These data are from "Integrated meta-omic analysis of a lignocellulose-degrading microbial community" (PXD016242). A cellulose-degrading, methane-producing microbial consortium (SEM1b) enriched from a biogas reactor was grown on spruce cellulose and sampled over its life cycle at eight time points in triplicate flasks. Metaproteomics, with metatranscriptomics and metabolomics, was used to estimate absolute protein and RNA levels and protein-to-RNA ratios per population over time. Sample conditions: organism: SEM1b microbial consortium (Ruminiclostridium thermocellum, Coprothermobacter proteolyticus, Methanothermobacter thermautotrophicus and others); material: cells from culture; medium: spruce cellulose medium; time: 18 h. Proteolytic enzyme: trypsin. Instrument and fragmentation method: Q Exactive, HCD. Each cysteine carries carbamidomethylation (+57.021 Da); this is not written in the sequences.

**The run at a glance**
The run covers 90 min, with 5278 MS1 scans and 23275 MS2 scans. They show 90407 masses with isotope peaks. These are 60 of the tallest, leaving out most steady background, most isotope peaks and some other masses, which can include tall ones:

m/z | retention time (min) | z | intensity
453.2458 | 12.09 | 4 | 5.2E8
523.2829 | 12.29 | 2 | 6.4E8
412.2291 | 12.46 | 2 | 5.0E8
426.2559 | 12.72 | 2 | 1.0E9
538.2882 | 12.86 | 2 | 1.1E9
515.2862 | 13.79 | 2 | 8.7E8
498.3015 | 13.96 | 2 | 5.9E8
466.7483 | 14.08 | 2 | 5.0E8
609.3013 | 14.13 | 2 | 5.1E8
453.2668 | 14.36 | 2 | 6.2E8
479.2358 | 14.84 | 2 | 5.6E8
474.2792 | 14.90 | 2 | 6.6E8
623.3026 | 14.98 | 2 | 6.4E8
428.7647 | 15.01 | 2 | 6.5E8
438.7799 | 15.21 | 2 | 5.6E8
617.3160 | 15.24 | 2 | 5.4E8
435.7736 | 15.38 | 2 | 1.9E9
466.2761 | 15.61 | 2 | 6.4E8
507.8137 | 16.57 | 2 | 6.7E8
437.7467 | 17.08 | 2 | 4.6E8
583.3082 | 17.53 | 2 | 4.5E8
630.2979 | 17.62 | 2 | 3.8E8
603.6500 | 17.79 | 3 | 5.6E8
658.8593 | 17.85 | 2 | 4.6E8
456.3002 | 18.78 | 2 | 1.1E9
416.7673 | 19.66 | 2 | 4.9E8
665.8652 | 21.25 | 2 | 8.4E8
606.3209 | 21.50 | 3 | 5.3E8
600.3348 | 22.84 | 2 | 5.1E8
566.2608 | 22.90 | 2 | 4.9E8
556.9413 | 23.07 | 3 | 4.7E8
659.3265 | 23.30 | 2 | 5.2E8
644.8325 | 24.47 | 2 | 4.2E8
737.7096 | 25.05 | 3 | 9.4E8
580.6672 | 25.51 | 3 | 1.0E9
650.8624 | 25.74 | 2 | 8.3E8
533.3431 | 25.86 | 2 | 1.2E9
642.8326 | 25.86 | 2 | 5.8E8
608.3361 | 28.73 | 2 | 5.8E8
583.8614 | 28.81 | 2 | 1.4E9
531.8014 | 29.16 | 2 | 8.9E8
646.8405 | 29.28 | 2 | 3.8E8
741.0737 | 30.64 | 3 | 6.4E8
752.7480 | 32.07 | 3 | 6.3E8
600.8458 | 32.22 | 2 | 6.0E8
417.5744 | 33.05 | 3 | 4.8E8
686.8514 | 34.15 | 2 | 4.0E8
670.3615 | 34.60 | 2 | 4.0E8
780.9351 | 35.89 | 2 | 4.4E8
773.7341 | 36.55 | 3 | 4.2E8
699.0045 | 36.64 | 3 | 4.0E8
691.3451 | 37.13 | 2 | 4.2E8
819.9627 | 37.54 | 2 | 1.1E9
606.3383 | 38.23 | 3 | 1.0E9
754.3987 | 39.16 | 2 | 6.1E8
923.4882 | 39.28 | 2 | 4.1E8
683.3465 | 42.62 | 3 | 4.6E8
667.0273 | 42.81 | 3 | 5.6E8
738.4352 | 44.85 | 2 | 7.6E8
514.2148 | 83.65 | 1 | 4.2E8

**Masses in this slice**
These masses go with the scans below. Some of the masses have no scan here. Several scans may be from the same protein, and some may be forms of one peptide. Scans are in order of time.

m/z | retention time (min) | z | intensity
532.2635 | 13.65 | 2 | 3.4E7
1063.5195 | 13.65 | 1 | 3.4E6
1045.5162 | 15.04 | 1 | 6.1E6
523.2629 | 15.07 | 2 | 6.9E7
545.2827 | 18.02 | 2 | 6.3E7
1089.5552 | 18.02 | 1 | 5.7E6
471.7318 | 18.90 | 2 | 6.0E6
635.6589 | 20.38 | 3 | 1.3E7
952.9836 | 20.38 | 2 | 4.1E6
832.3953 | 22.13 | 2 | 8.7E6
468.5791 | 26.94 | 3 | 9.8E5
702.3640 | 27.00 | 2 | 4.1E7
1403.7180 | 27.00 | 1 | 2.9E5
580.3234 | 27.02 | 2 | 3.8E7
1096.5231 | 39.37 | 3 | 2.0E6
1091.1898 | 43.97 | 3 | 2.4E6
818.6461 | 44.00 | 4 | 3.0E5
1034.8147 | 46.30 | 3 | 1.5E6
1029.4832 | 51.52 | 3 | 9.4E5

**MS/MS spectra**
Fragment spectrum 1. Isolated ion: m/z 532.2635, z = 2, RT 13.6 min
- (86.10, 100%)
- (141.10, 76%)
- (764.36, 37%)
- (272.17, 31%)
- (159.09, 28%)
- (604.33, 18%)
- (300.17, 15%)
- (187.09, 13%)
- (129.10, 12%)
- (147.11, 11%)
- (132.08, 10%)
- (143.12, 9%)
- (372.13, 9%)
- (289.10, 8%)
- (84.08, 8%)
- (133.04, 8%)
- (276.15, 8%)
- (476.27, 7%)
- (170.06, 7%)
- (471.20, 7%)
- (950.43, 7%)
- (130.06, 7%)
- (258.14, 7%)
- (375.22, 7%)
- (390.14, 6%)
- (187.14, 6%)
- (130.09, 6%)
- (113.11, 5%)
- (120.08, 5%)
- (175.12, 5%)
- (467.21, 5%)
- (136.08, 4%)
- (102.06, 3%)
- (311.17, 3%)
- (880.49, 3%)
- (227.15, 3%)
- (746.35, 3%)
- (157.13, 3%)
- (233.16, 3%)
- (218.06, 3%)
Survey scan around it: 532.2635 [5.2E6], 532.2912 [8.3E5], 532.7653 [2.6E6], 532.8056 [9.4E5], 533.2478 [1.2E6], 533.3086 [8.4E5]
Peptide: IWCGATVEK (confidence 99%)
Source protein: phosphoserine transaminase (Cthe_0295, A3DC54, Acetivibrio thermocellus)
Interpreted peaks:
147.11 → y1
276.15 → y2
375.22 → y3
476.27 → y4
604.33 → y6
764.36 → y7
950.43 → y8
300.17 → b2
129.10 → y1-H2O
130.09 → y1-NH3
258.14 → y2-H2O
746.35 → y7-H2O
467.21 → y8-NH3++
272.17 → a2
218.06 → CG internal
289.10 → CGA internal
390.14 → CGAT internal
84.08 → K-NH3 immonium
86.10 → L/I immonium
102.06 → E immonium
133.04 → C(cam) immonium
159.09 → W immonium

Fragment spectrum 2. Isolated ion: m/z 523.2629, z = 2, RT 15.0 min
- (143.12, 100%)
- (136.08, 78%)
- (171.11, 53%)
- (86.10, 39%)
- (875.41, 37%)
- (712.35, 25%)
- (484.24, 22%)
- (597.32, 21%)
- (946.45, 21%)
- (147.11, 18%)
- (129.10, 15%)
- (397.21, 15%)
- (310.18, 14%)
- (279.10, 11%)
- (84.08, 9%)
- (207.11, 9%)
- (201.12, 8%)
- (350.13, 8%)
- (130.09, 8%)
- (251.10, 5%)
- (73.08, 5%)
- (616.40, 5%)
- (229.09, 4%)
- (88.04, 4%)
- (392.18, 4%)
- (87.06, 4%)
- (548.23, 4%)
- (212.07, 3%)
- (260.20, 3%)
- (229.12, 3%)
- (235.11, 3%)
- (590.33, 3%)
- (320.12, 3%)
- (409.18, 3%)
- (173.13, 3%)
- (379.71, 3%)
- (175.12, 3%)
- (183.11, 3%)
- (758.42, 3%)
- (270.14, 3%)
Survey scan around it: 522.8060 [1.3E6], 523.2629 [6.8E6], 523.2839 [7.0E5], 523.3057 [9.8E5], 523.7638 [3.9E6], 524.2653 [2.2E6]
Peptide: VAYDISSYK (confidence 99%)
Source protein: phosphoserine transaminase (Cthe_0295, A3DC54, Acetivibrio thermocellus)
Interpreted peaks:
147.11 → y1
310.18 → y2
397.21 → y3
484.24 → y4
597.32 → y5
712.35 → y6
875.41 → y7
946.45 → y8
171.11 → b2
129.10 → y1-H2O
130.09 → y1-NH3
143.12 → a2
173.13 → IS-CO internal
183.11 → IS-H2O internal
201.12 → IS internal
207.11 → AY-CO internal
229.12 → DI internal
235.11 → AY internal
251.10 → SY internal
279.10 → YD internal
350.13 → AYD internal
392.18 → YDI internal
84.08 → K-NH3 immonium
86.10 → L/I immonium
88.04 → D immonium
136.08 → Y immonium

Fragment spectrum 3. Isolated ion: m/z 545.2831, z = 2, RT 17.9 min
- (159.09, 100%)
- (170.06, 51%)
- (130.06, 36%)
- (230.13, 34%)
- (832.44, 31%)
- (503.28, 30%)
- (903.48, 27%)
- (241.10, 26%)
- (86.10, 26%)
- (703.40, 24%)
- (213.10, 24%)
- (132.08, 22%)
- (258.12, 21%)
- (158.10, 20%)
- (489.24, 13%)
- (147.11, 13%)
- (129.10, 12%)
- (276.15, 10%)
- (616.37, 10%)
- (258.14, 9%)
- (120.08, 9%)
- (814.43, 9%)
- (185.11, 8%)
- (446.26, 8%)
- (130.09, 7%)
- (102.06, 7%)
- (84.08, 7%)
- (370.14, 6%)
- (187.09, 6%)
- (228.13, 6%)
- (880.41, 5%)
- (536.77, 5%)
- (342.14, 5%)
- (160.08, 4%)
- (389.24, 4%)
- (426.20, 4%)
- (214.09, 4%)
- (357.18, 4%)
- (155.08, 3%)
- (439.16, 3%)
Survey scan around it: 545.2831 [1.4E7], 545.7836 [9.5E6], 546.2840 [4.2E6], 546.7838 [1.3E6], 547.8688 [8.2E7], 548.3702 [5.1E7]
Peptide: WAESIGGLEK (confidence 99%)
Source protein: phosphoserine transaminase (Cthe_0295, A3DC54, Acetivibrio thermocellus)
Interpreted peaks:
147.11 → y1
276.15 → y2
389.24 → y3
446.26 → y4
503.28 → y5
616.37 → y6
703.40 → y7
832.44 → y8
903.48 → y9
258.12 → b2
129.10 → y1-H2O
130.09 → y1-NH3
258.14 → y2-H2O
814.43 → y8-H2O
230.13 → a2
536.77 → parent-NH3++
228.13 → IGG internal
357.18 → GGLE internal
84.08 → K-NH3 immonium
86.10 → L/I immonium
102.06 → E immonium
159.09 → W immonium

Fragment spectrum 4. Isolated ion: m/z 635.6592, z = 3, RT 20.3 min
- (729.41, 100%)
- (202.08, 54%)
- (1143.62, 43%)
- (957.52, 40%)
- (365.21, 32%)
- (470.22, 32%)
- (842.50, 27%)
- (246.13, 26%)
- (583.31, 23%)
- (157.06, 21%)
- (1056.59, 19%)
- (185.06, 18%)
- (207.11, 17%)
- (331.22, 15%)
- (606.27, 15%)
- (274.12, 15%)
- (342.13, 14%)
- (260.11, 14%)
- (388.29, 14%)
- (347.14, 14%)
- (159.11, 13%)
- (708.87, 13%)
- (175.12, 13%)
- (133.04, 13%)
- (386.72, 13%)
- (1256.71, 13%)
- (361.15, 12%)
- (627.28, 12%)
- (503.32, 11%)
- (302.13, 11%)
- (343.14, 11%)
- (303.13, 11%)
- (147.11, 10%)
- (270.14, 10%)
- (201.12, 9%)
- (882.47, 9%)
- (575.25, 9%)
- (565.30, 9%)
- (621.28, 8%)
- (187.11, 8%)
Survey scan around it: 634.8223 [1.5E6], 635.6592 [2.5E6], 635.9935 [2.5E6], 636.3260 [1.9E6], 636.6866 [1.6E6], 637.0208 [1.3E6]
Peptide: SNTSVCLSVDLPEDKIK (confidence 99%)
Source protein: phosphoserine transaminase (Cthe_0295, A3DC54, Acetivibrio thermocellus)
Interpreted peaks:
147.11 → y1
388.29 → y3
503.32 → y4
729.41 → y6
365.21 → y6++
842.50 → y7
957.52 → y8
1056.59 → y9
1143.62 → y10
1256.71 → y11
708.87 → y12++
202.08 → b2
303.13 → b3
185.06 → b2-NH3
159.11 → SV-CO internal
187.11 → SV internal
201.12 → LS internal
246.13 → CL-CO internal
260.11 → VC internal
274.12 → CL internal
302.13 → SVD internal
342.13 → PED internal
343.14 → CLS-H2O internal
347.14 → SVC internal
361.15 → CLS internal
470.22 → PEDK internal
583.31 → PEDKI internal
133.04 → C(cam) immonium

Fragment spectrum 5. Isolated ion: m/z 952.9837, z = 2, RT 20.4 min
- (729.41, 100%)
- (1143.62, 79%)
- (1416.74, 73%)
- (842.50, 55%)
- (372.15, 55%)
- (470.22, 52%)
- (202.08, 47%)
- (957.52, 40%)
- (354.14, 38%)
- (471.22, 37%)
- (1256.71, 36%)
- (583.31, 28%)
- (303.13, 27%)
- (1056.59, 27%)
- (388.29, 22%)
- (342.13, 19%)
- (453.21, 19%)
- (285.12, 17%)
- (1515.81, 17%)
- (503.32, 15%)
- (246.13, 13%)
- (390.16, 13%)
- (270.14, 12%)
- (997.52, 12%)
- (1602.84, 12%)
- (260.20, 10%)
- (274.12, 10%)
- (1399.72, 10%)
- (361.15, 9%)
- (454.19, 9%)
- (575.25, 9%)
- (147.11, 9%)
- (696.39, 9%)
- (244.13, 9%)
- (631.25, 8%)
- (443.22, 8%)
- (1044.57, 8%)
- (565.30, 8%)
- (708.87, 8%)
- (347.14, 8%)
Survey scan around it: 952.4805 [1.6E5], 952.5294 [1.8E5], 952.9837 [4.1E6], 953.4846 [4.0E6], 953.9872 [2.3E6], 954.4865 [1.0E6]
Same neutral mass as scan 4, in a different charge state and at about the same time. Recurring here: scan 4's y4, y6, y7, y8, y9, y10, y11 and y12++.
Peptide: SNTSVCLSVDLPEDKIK (confidence 99%)
Source protein: phosphoserine transaminase (Cthe_0295, A3DC54, Acetivibrio thermocellus)
Interpreted peaks:
147.11 → y1
260.20 → y2
388.29 → y3
503.32 → y4
729.41 → y6
842.50 → y7
957.52 → y8
1056.59 → y9
1143.62 → y10
1256.71 → y11
1416.74 → y12
708.87 → y12++
1515.81 → y13
1602.84 → y14
202.08 → b2
303.13 → b3
390.16 → b4
1399.72 → y12-NH3
285.12 → b3-H2O
372.15 → b4-H2O
471.22 → b5-H2O
631.25 → b6-H2O
244.13 → DK internal
246.13 → CL-CO internal
274.12 → CL internal
342.13 → PED internal
347.14 → SVC internal
361.15 → CLS internal
470.22 → PEDK internal
583.31 → PEDKI internal

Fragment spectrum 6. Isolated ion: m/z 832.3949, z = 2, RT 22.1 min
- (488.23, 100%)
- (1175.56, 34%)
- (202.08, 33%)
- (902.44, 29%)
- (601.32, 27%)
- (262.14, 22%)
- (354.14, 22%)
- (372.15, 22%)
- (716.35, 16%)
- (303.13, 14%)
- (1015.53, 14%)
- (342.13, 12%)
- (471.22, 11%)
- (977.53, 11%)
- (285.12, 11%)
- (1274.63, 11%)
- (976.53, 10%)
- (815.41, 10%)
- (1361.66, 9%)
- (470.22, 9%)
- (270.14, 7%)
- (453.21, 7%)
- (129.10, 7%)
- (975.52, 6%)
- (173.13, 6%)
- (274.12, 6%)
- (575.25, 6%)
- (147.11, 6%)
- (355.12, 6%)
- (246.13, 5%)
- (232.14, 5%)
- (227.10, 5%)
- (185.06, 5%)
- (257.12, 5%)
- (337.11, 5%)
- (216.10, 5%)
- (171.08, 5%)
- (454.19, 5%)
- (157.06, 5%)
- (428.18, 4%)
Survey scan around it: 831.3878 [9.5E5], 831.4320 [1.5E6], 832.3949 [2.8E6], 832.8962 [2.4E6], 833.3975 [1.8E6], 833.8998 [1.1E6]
Relative to scan 5, the neutral mass is about 241.18 Da lighter. The peaks in common include that scan's b2, b3 and y1. Moved by the same mass: that scan's y4 to 262.14 (y2 here), y6 to 488.23 (y4 here), y7 to 601.32 (y5 here), y8 to 716.35 (y6 here), y9 to 815.41 (y7 here).
Peptide: SNTSVCLSVDLPEDK (confidence 99%)
Source protein: phosphoserine transaminase (Cthe_0295, A3DC54, Acetivibrio thermocellus)
Interpreted peaks:
147.11 → y1
262.14 → y2
488.23 → y4
601.32 → y5
716.35 → y6
815.41 → y7
902.44 → y8
1015.53 → y9
1175.56 → y10
1274.63 → y11
1361.66 → y12
202.08 → b2
303.13 → b3
129.10 → y1-H2O
470.22 → y4-H2O
185.06 → b2-NH3
285.12 → b3-H2O
372.15 → b4-H2O
471.22 → b5-H2O
216.10 → NT internal
227.10 → PE internal
246.13 → CL-CO internal
274.12 → CL internal
342.13 → PED internal

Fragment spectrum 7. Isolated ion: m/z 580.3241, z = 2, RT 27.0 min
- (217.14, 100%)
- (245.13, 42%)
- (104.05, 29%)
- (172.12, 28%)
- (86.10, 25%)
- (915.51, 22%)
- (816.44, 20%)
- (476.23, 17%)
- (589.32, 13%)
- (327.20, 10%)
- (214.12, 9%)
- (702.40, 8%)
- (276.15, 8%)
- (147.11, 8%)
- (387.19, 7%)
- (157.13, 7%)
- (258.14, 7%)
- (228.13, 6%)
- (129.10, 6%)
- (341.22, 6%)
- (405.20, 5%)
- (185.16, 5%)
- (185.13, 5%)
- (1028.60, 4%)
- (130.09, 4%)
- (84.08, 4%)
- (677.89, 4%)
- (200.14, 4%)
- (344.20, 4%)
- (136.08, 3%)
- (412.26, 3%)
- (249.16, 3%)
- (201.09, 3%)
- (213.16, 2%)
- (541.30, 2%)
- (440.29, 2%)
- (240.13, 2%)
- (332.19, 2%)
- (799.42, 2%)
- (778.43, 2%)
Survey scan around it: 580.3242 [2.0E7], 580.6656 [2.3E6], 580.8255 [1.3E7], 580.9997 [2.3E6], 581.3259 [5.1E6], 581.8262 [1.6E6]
Peptide: MLVNLLAEEK (confidence 99%)
Source protein: phosphoserine transaminase (Cthe_0295, A3DC54, Acetivibrio thermocellus)
Interpreted peaks:
147.11 → y1
276.15 → y2
405.20 → y3
476.23 → y4
589.32 → y5
702.40 → y6
816.44 → y7
915.51 → y8
1028.60 → y9
245.13 → b2
344.20 → b3
129.10 → y1-H2O
130.09 → y1-NH3
258.14 → y2-H2O
387.19 → y3-H2O
799.42 → y7-NH3
217.14 → a2
157.13 → LA-CO internal
185.13 → LA internal
185.16 → LV-CO internal
200.14 → NL-CO internal
201.09 → AE internal
213.16 → LV internal
214.12 → VN internal
228.13 → NL internal
327.20 → LVN internal
341.22 → NLL internal
412.26 → NLLA internal
440.29 → LVNL internal
84.08 → K-NH3 immonium
86.10 → L/I immonium
104.05 → M immonium

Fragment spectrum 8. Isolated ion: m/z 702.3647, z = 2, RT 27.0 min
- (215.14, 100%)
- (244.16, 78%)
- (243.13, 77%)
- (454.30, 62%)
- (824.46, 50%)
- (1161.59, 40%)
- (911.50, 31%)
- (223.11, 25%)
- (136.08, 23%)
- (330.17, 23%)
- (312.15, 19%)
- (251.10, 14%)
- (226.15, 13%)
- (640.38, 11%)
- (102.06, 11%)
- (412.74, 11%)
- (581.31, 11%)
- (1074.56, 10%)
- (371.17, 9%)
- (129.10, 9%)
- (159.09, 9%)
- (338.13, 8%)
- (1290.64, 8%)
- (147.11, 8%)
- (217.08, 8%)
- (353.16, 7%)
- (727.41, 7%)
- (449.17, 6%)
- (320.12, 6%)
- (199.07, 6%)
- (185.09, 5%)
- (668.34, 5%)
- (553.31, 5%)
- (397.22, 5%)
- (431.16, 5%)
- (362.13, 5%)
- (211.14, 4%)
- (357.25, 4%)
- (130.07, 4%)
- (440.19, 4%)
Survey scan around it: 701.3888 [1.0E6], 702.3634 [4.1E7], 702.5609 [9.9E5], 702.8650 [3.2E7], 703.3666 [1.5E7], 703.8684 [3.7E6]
Peptide: IESYSPSWPLPK (confidence 99%)
Source protein: phosphoserine transaminase (Cthe_0295, A3DC54, Acetivibrio thermocellus)
Interpreted peaks:
147.11 → y1
244.16 → y2
357.25 → y3
454.30 → y4
640.38 → y5
727.41 → y6
824.46 → y7
412.74 → y7++
911.50 → y8
1074.56 → y9
1161.59 → y10
1290.64 → y11
243.13 → b2
330.17 → b3
129.10 → y1-H2O
226.15 → y2-H2O
312.15 → b3-H2O
215.14 → a2
185.09 → SP internal
199.07 → ES-H2O internal
211.14 → PL internal
217.08 → ES internal
223.11 → SY-CO internal
251.10 → SY internal
320.12 → SYS-H2O internal
338.13 → SYS internal
353.16 → PSW-H2O internal
371.17 → PSW internal
397.22 → WPL internal
581.31 → PSWPL internal
102.06 → E immonium
136.08 → Y immonium
159.09 → W immonium

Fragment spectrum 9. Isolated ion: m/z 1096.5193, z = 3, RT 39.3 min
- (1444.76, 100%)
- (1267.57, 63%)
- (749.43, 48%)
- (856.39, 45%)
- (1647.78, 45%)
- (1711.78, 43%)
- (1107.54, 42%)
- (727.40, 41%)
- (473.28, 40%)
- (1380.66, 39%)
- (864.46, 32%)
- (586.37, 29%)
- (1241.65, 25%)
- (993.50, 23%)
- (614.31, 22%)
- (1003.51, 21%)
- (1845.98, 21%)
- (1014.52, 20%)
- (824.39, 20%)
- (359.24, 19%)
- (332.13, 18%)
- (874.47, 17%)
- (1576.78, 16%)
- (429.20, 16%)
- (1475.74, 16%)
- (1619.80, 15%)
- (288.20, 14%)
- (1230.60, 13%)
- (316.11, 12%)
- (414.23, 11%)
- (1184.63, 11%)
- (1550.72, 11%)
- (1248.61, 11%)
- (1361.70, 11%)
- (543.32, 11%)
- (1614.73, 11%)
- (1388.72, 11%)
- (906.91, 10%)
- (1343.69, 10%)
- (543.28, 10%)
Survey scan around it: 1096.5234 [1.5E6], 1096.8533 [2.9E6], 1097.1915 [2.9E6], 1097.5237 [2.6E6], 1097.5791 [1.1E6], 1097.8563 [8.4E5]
Peptide: GKLDEAIFEGSTINTPSM[Oxidation]LCNEDYLNALR (confidence 99%)
Source protein: phosphoserine transaminase (Cthe_0295, A3DC54, Acetivibrio thermocellus)
Interpreted peaks:
288.20 → y2
359.24 → y3
473.28 → y4
586.37 → y5
749.43 → y6
864.46 → y7
993.50 → y8
1107.54 → y9
1267.57 → y10
1380.66 → y11
1614.73 → y13
1711.78 → y14
856.39 → y14++
906.91 → y15++
414.23 → b4
543.28 → b5
614.31 → b6
727.40 → b7
874.47 → b8
1003.51 → b9
1248.61 → b12
1361.70 → b13
1475.74 → b14
1576.78 → b15
1550.72 → y13-CH4SO
1647.78 → y14-CH4SO
824.39 → y14-CH4SO++
1230.60 → b12-H2O
1343.69 → b13-H2O
316.11 → DEA internal
332.13 → PSM[Oxidation] internal
429.20 → LDEA internal

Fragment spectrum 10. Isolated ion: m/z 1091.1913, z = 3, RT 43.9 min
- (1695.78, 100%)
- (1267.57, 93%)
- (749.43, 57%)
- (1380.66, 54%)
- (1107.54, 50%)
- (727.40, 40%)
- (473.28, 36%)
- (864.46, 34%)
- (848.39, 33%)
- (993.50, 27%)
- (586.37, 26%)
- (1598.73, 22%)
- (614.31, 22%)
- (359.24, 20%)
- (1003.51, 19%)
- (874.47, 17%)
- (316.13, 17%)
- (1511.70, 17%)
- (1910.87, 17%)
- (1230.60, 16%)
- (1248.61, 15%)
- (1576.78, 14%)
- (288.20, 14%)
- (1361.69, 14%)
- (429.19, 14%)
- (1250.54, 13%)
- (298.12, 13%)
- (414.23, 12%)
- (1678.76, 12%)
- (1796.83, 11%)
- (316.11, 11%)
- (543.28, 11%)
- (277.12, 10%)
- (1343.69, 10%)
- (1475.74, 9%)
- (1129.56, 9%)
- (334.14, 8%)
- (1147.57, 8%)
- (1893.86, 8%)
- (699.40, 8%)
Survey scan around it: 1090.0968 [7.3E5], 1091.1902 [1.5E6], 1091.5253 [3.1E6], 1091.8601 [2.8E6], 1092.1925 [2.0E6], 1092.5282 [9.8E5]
Relative to scan 9, the neutral mass is about 15.98 Da lighter. Recurring here: that scan's y4, y5, y6, y7, y8, y9, y10 and y11. Moved by the same mass, divided by the ion's charge: scan 9's y13 to 1598.73, y14 to 1695.78, y14++ to 848.39.
Peptide: GKLDEAIFEGSTINTPSMLCNEDYLNALR (confidence 99%)
Source protein: phosphoserine transaminase (Cthe_0295, A3DC54, Acetivibrio thermocellus)
Interpreted peaks:
288.20 → y2
359.24 → y3
473.28 → y4
586.37 → y5
749.43 → y6
864.46 → y7
993.50 → y8
1107.54 → y9
1267.57 → y10
1380.66 → y11
1511.70 → y12
1598.73 → y13
1695.78 → y14
848.39 → y14++
1796.83 → y15
1910.87 → y16
414.23 → b4
543.28 → b5
614.31 → b6
727.40 → b7
874.47 → b8
1003.51 → b9
1147.57 → b11
1248.61 → b12
1361.69 → b13
1475.74 → b14
1576.78 → b15
1250.54 → y10-NH3
1678.76 → y14-NH3
1893.86 → y16-NH3
1129.56 → b11-H2O
1230.60 → b12-H2O
1343.69 → b13-H2O
699.40 → a7
277.12 → FE internal
298.12 → PSM-H2O internal
316.11 → DEA internal
316.13 → PSM internal
334.14 → FEG internal

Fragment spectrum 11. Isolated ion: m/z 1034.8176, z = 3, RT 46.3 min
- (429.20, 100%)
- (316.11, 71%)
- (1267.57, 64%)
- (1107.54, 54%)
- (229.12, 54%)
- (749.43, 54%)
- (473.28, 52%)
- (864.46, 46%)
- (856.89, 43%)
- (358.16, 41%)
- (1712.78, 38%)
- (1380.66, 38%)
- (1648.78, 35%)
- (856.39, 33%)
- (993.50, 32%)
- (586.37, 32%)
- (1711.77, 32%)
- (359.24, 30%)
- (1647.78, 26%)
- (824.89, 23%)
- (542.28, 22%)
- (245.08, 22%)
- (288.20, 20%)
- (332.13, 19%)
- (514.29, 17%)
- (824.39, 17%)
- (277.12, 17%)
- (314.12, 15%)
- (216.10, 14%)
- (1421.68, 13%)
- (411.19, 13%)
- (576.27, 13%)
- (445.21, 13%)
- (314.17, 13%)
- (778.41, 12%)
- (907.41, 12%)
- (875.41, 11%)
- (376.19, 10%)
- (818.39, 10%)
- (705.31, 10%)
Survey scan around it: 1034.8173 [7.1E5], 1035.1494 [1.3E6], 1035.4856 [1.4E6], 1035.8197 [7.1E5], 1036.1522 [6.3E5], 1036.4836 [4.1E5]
Against scan 9, this peptide measures about 185.11 Da lighter. The peaks in common include scan 9's y6, y7, y8, y9, y10, y11, y14 and y14++. Shifted by that mass: that scan's b6 to 429.20 (b4 here), b7 to 542.28 (b5 here), b9 to 818.39 (b7 here).
Peptide: LDEAIFEGSTINTPSM[Oxidation]LCNEDYLNALR (confidence 99%)
Source protein: phosphoserine transaminase (Cthe_0295, A3DC54, Acetivibrio thermocellus)
Interpreted peaks:
288.20 → y2
359.24 → y3
473.28 → y4
586.37 → y5
749.43 → y6
864.46 → y7
993.50 → y8
1107.54 → y9
1267.57 → y10
1380.66 → y11
1711.77 → y14
856.39 → y14++
229.12 → b2
358.16 → b3
429.20 → b4
542.28 → b5
818.39 → b7
875.41 → b8
1647.78 → y14-CH4SO
824.39 → y14-CH4SO++
411.19 → b4-H2O
514.29 → a5
216.10 → NT internal
245.08 → DE internal
277.12 → FE internal
314.12 → PSM[Oxidation]-H2O internal
314.17 → EAI internal
316.11 → DEA internal
332.13 → PSM[Oxidation] internal
445.21 → PSM[Oxidation]L internal
824.89 → y14-CH4SO++ isotope
856.89 → y14++ isotope
1648.78 → y14-CH4SO isotope
1712.78 → y14 isotope

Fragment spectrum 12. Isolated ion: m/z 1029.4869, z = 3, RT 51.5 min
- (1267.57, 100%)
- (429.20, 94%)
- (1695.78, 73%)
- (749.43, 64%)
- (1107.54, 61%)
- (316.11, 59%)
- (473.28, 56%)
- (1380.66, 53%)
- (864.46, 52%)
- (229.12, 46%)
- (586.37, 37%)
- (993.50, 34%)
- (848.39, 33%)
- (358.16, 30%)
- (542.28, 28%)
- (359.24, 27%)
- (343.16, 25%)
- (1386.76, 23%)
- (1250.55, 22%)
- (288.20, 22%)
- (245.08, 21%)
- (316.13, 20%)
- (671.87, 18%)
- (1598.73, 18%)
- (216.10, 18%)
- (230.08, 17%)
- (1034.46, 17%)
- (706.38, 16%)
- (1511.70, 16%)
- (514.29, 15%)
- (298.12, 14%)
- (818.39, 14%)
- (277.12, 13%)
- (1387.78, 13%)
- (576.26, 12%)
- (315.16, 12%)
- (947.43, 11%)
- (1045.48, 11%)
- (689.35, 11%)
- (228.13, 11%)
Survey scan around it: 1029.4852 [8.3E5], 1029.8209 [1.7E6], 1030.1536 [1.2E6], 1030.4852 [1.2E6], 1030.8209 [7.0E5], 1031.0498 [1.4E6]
Compared with scan 11, the neutral mass is about 15.99 Da lighter. Recurring here: that scan's y4, y5, y6, y7, y8, y9, y10 and y11. Shifted by that mass, divided by the ion's charge: that scan's y14 to 1695.78, y14++ to 848.39.
Peptide: LDEAIFEGSTINTPSMLCNEDYLNALR (confidence 99%)
Source protein: phosphoserine transaminase (Cthe_0295, A3DC54, Acetivibrio thermocellus)
Interpreted peaks:
288.20 → y2
359.24 → y3
473.28 → y4
586.37 → y5
749.43 → y6
864.46 → y7
993.50 → y8
1107.54 → y9
1267.57 → y10
1380.66 → y11
1511.70 → y12
1598.73 → y13
1695.78 → y14
848.39 → y14++
229.12 → b2
358.16 → b3
429.20 → b4
542.28 → b5
689.35 → b6
818.39 → b7
1250.55 → y10-NH3
947.43 → y16-NH3++
1045.48 → b10-H2O
514.29 → a5
216.10 → NT internal
228.13 → IN internal
245.08 → DE internal
277.12 → FE internal
298.12 → PSM-H2O internal
316.11 → DEA internal
316.13 → PSM internal

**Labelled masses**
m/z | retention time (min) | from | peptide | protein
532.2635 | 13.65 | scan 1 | IWCGATVEK | phosphoserine transaminase (A3DC54)
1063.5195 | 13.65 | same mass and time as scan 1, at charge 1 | IWCGATVEK | phosphoserine transaminase (A3DC54)
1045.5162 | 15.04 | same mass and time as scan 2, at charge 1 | VAYDISSYK | phosphoserine transaminase (A3DC54)
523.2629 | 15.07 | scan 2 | VAYDISSYK | phosphoserine transaminase (A3DC54)
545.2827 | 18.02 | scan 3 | WAESIGGLEK | phosphoserine transaminase (A3DC54)
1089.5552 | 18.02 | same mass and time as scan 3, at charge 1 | WAESIGGLEK | phosphoserine transaminase (A3DC54)
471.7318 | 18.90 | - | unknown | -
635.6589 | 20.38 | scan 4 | SNTSVCLSVDLPEDKIK | phosphoserine transaminase (A3DC54)
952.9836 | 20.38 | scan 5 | SNTSVCLSVDLPEDKIK | phosphoserine transaminase (A3DC54)
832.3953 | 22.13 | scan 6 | SNTSVCLSVDLPEDK | phosphoserine transaminase (A3DC54)
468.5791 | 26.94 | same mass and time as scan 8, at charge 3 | IESYSPSWPLPK | phosphoserine transaminase (A3DC54)
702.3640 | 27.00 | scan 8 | IESYSPSWPLPK | phosphoserine transaminase (A3DC54)
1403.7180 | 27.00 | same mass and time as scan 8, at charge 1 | IESYSPSWPLPK | phosphoserine transaminase (A3DC54)
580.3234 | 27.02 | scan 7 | MLVNLLAEEK | phosphoserine transaminase (A3DC54)
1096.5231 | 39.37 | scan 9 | GKLDEAIFEGSTINTPSM[Oxidation]LCNEDYLNALR | phosphoserine transaminase (A3DC54)
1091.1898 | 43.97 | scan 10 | GKLDEAIFEGSTINTPSMLCNEDYLNALR | phosphoserine transaminase (A3DC54)
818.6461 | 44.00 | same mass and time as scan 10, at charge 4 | GKLDEAIFEGSTINTPSMLCNEDYLNALR | phosphoserine transaminase (A3DC54)
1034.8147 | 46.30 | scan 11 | LDEAIFEGSTINTPSM[Oxidation]LCNEDYLNALR | phosphoserine transaminase (A3DC54)
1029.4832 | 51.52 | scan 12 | LDEAIFEGSTINTPSMLCNEDYLNALR | phosphoserine transaminase (A3DC54)

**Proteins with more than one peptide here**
- Scans 1, 2, 3, 4, 5, 6, 7, 8, 9, 10, 11 and 12: 9 peptides of phosphoserine transaminase (Cthe_0295, A3DC54, Acetivibrio thermocellus). These scans cover residues 211-222, 230-268, 301-336 and 344-352 of its 372 residues.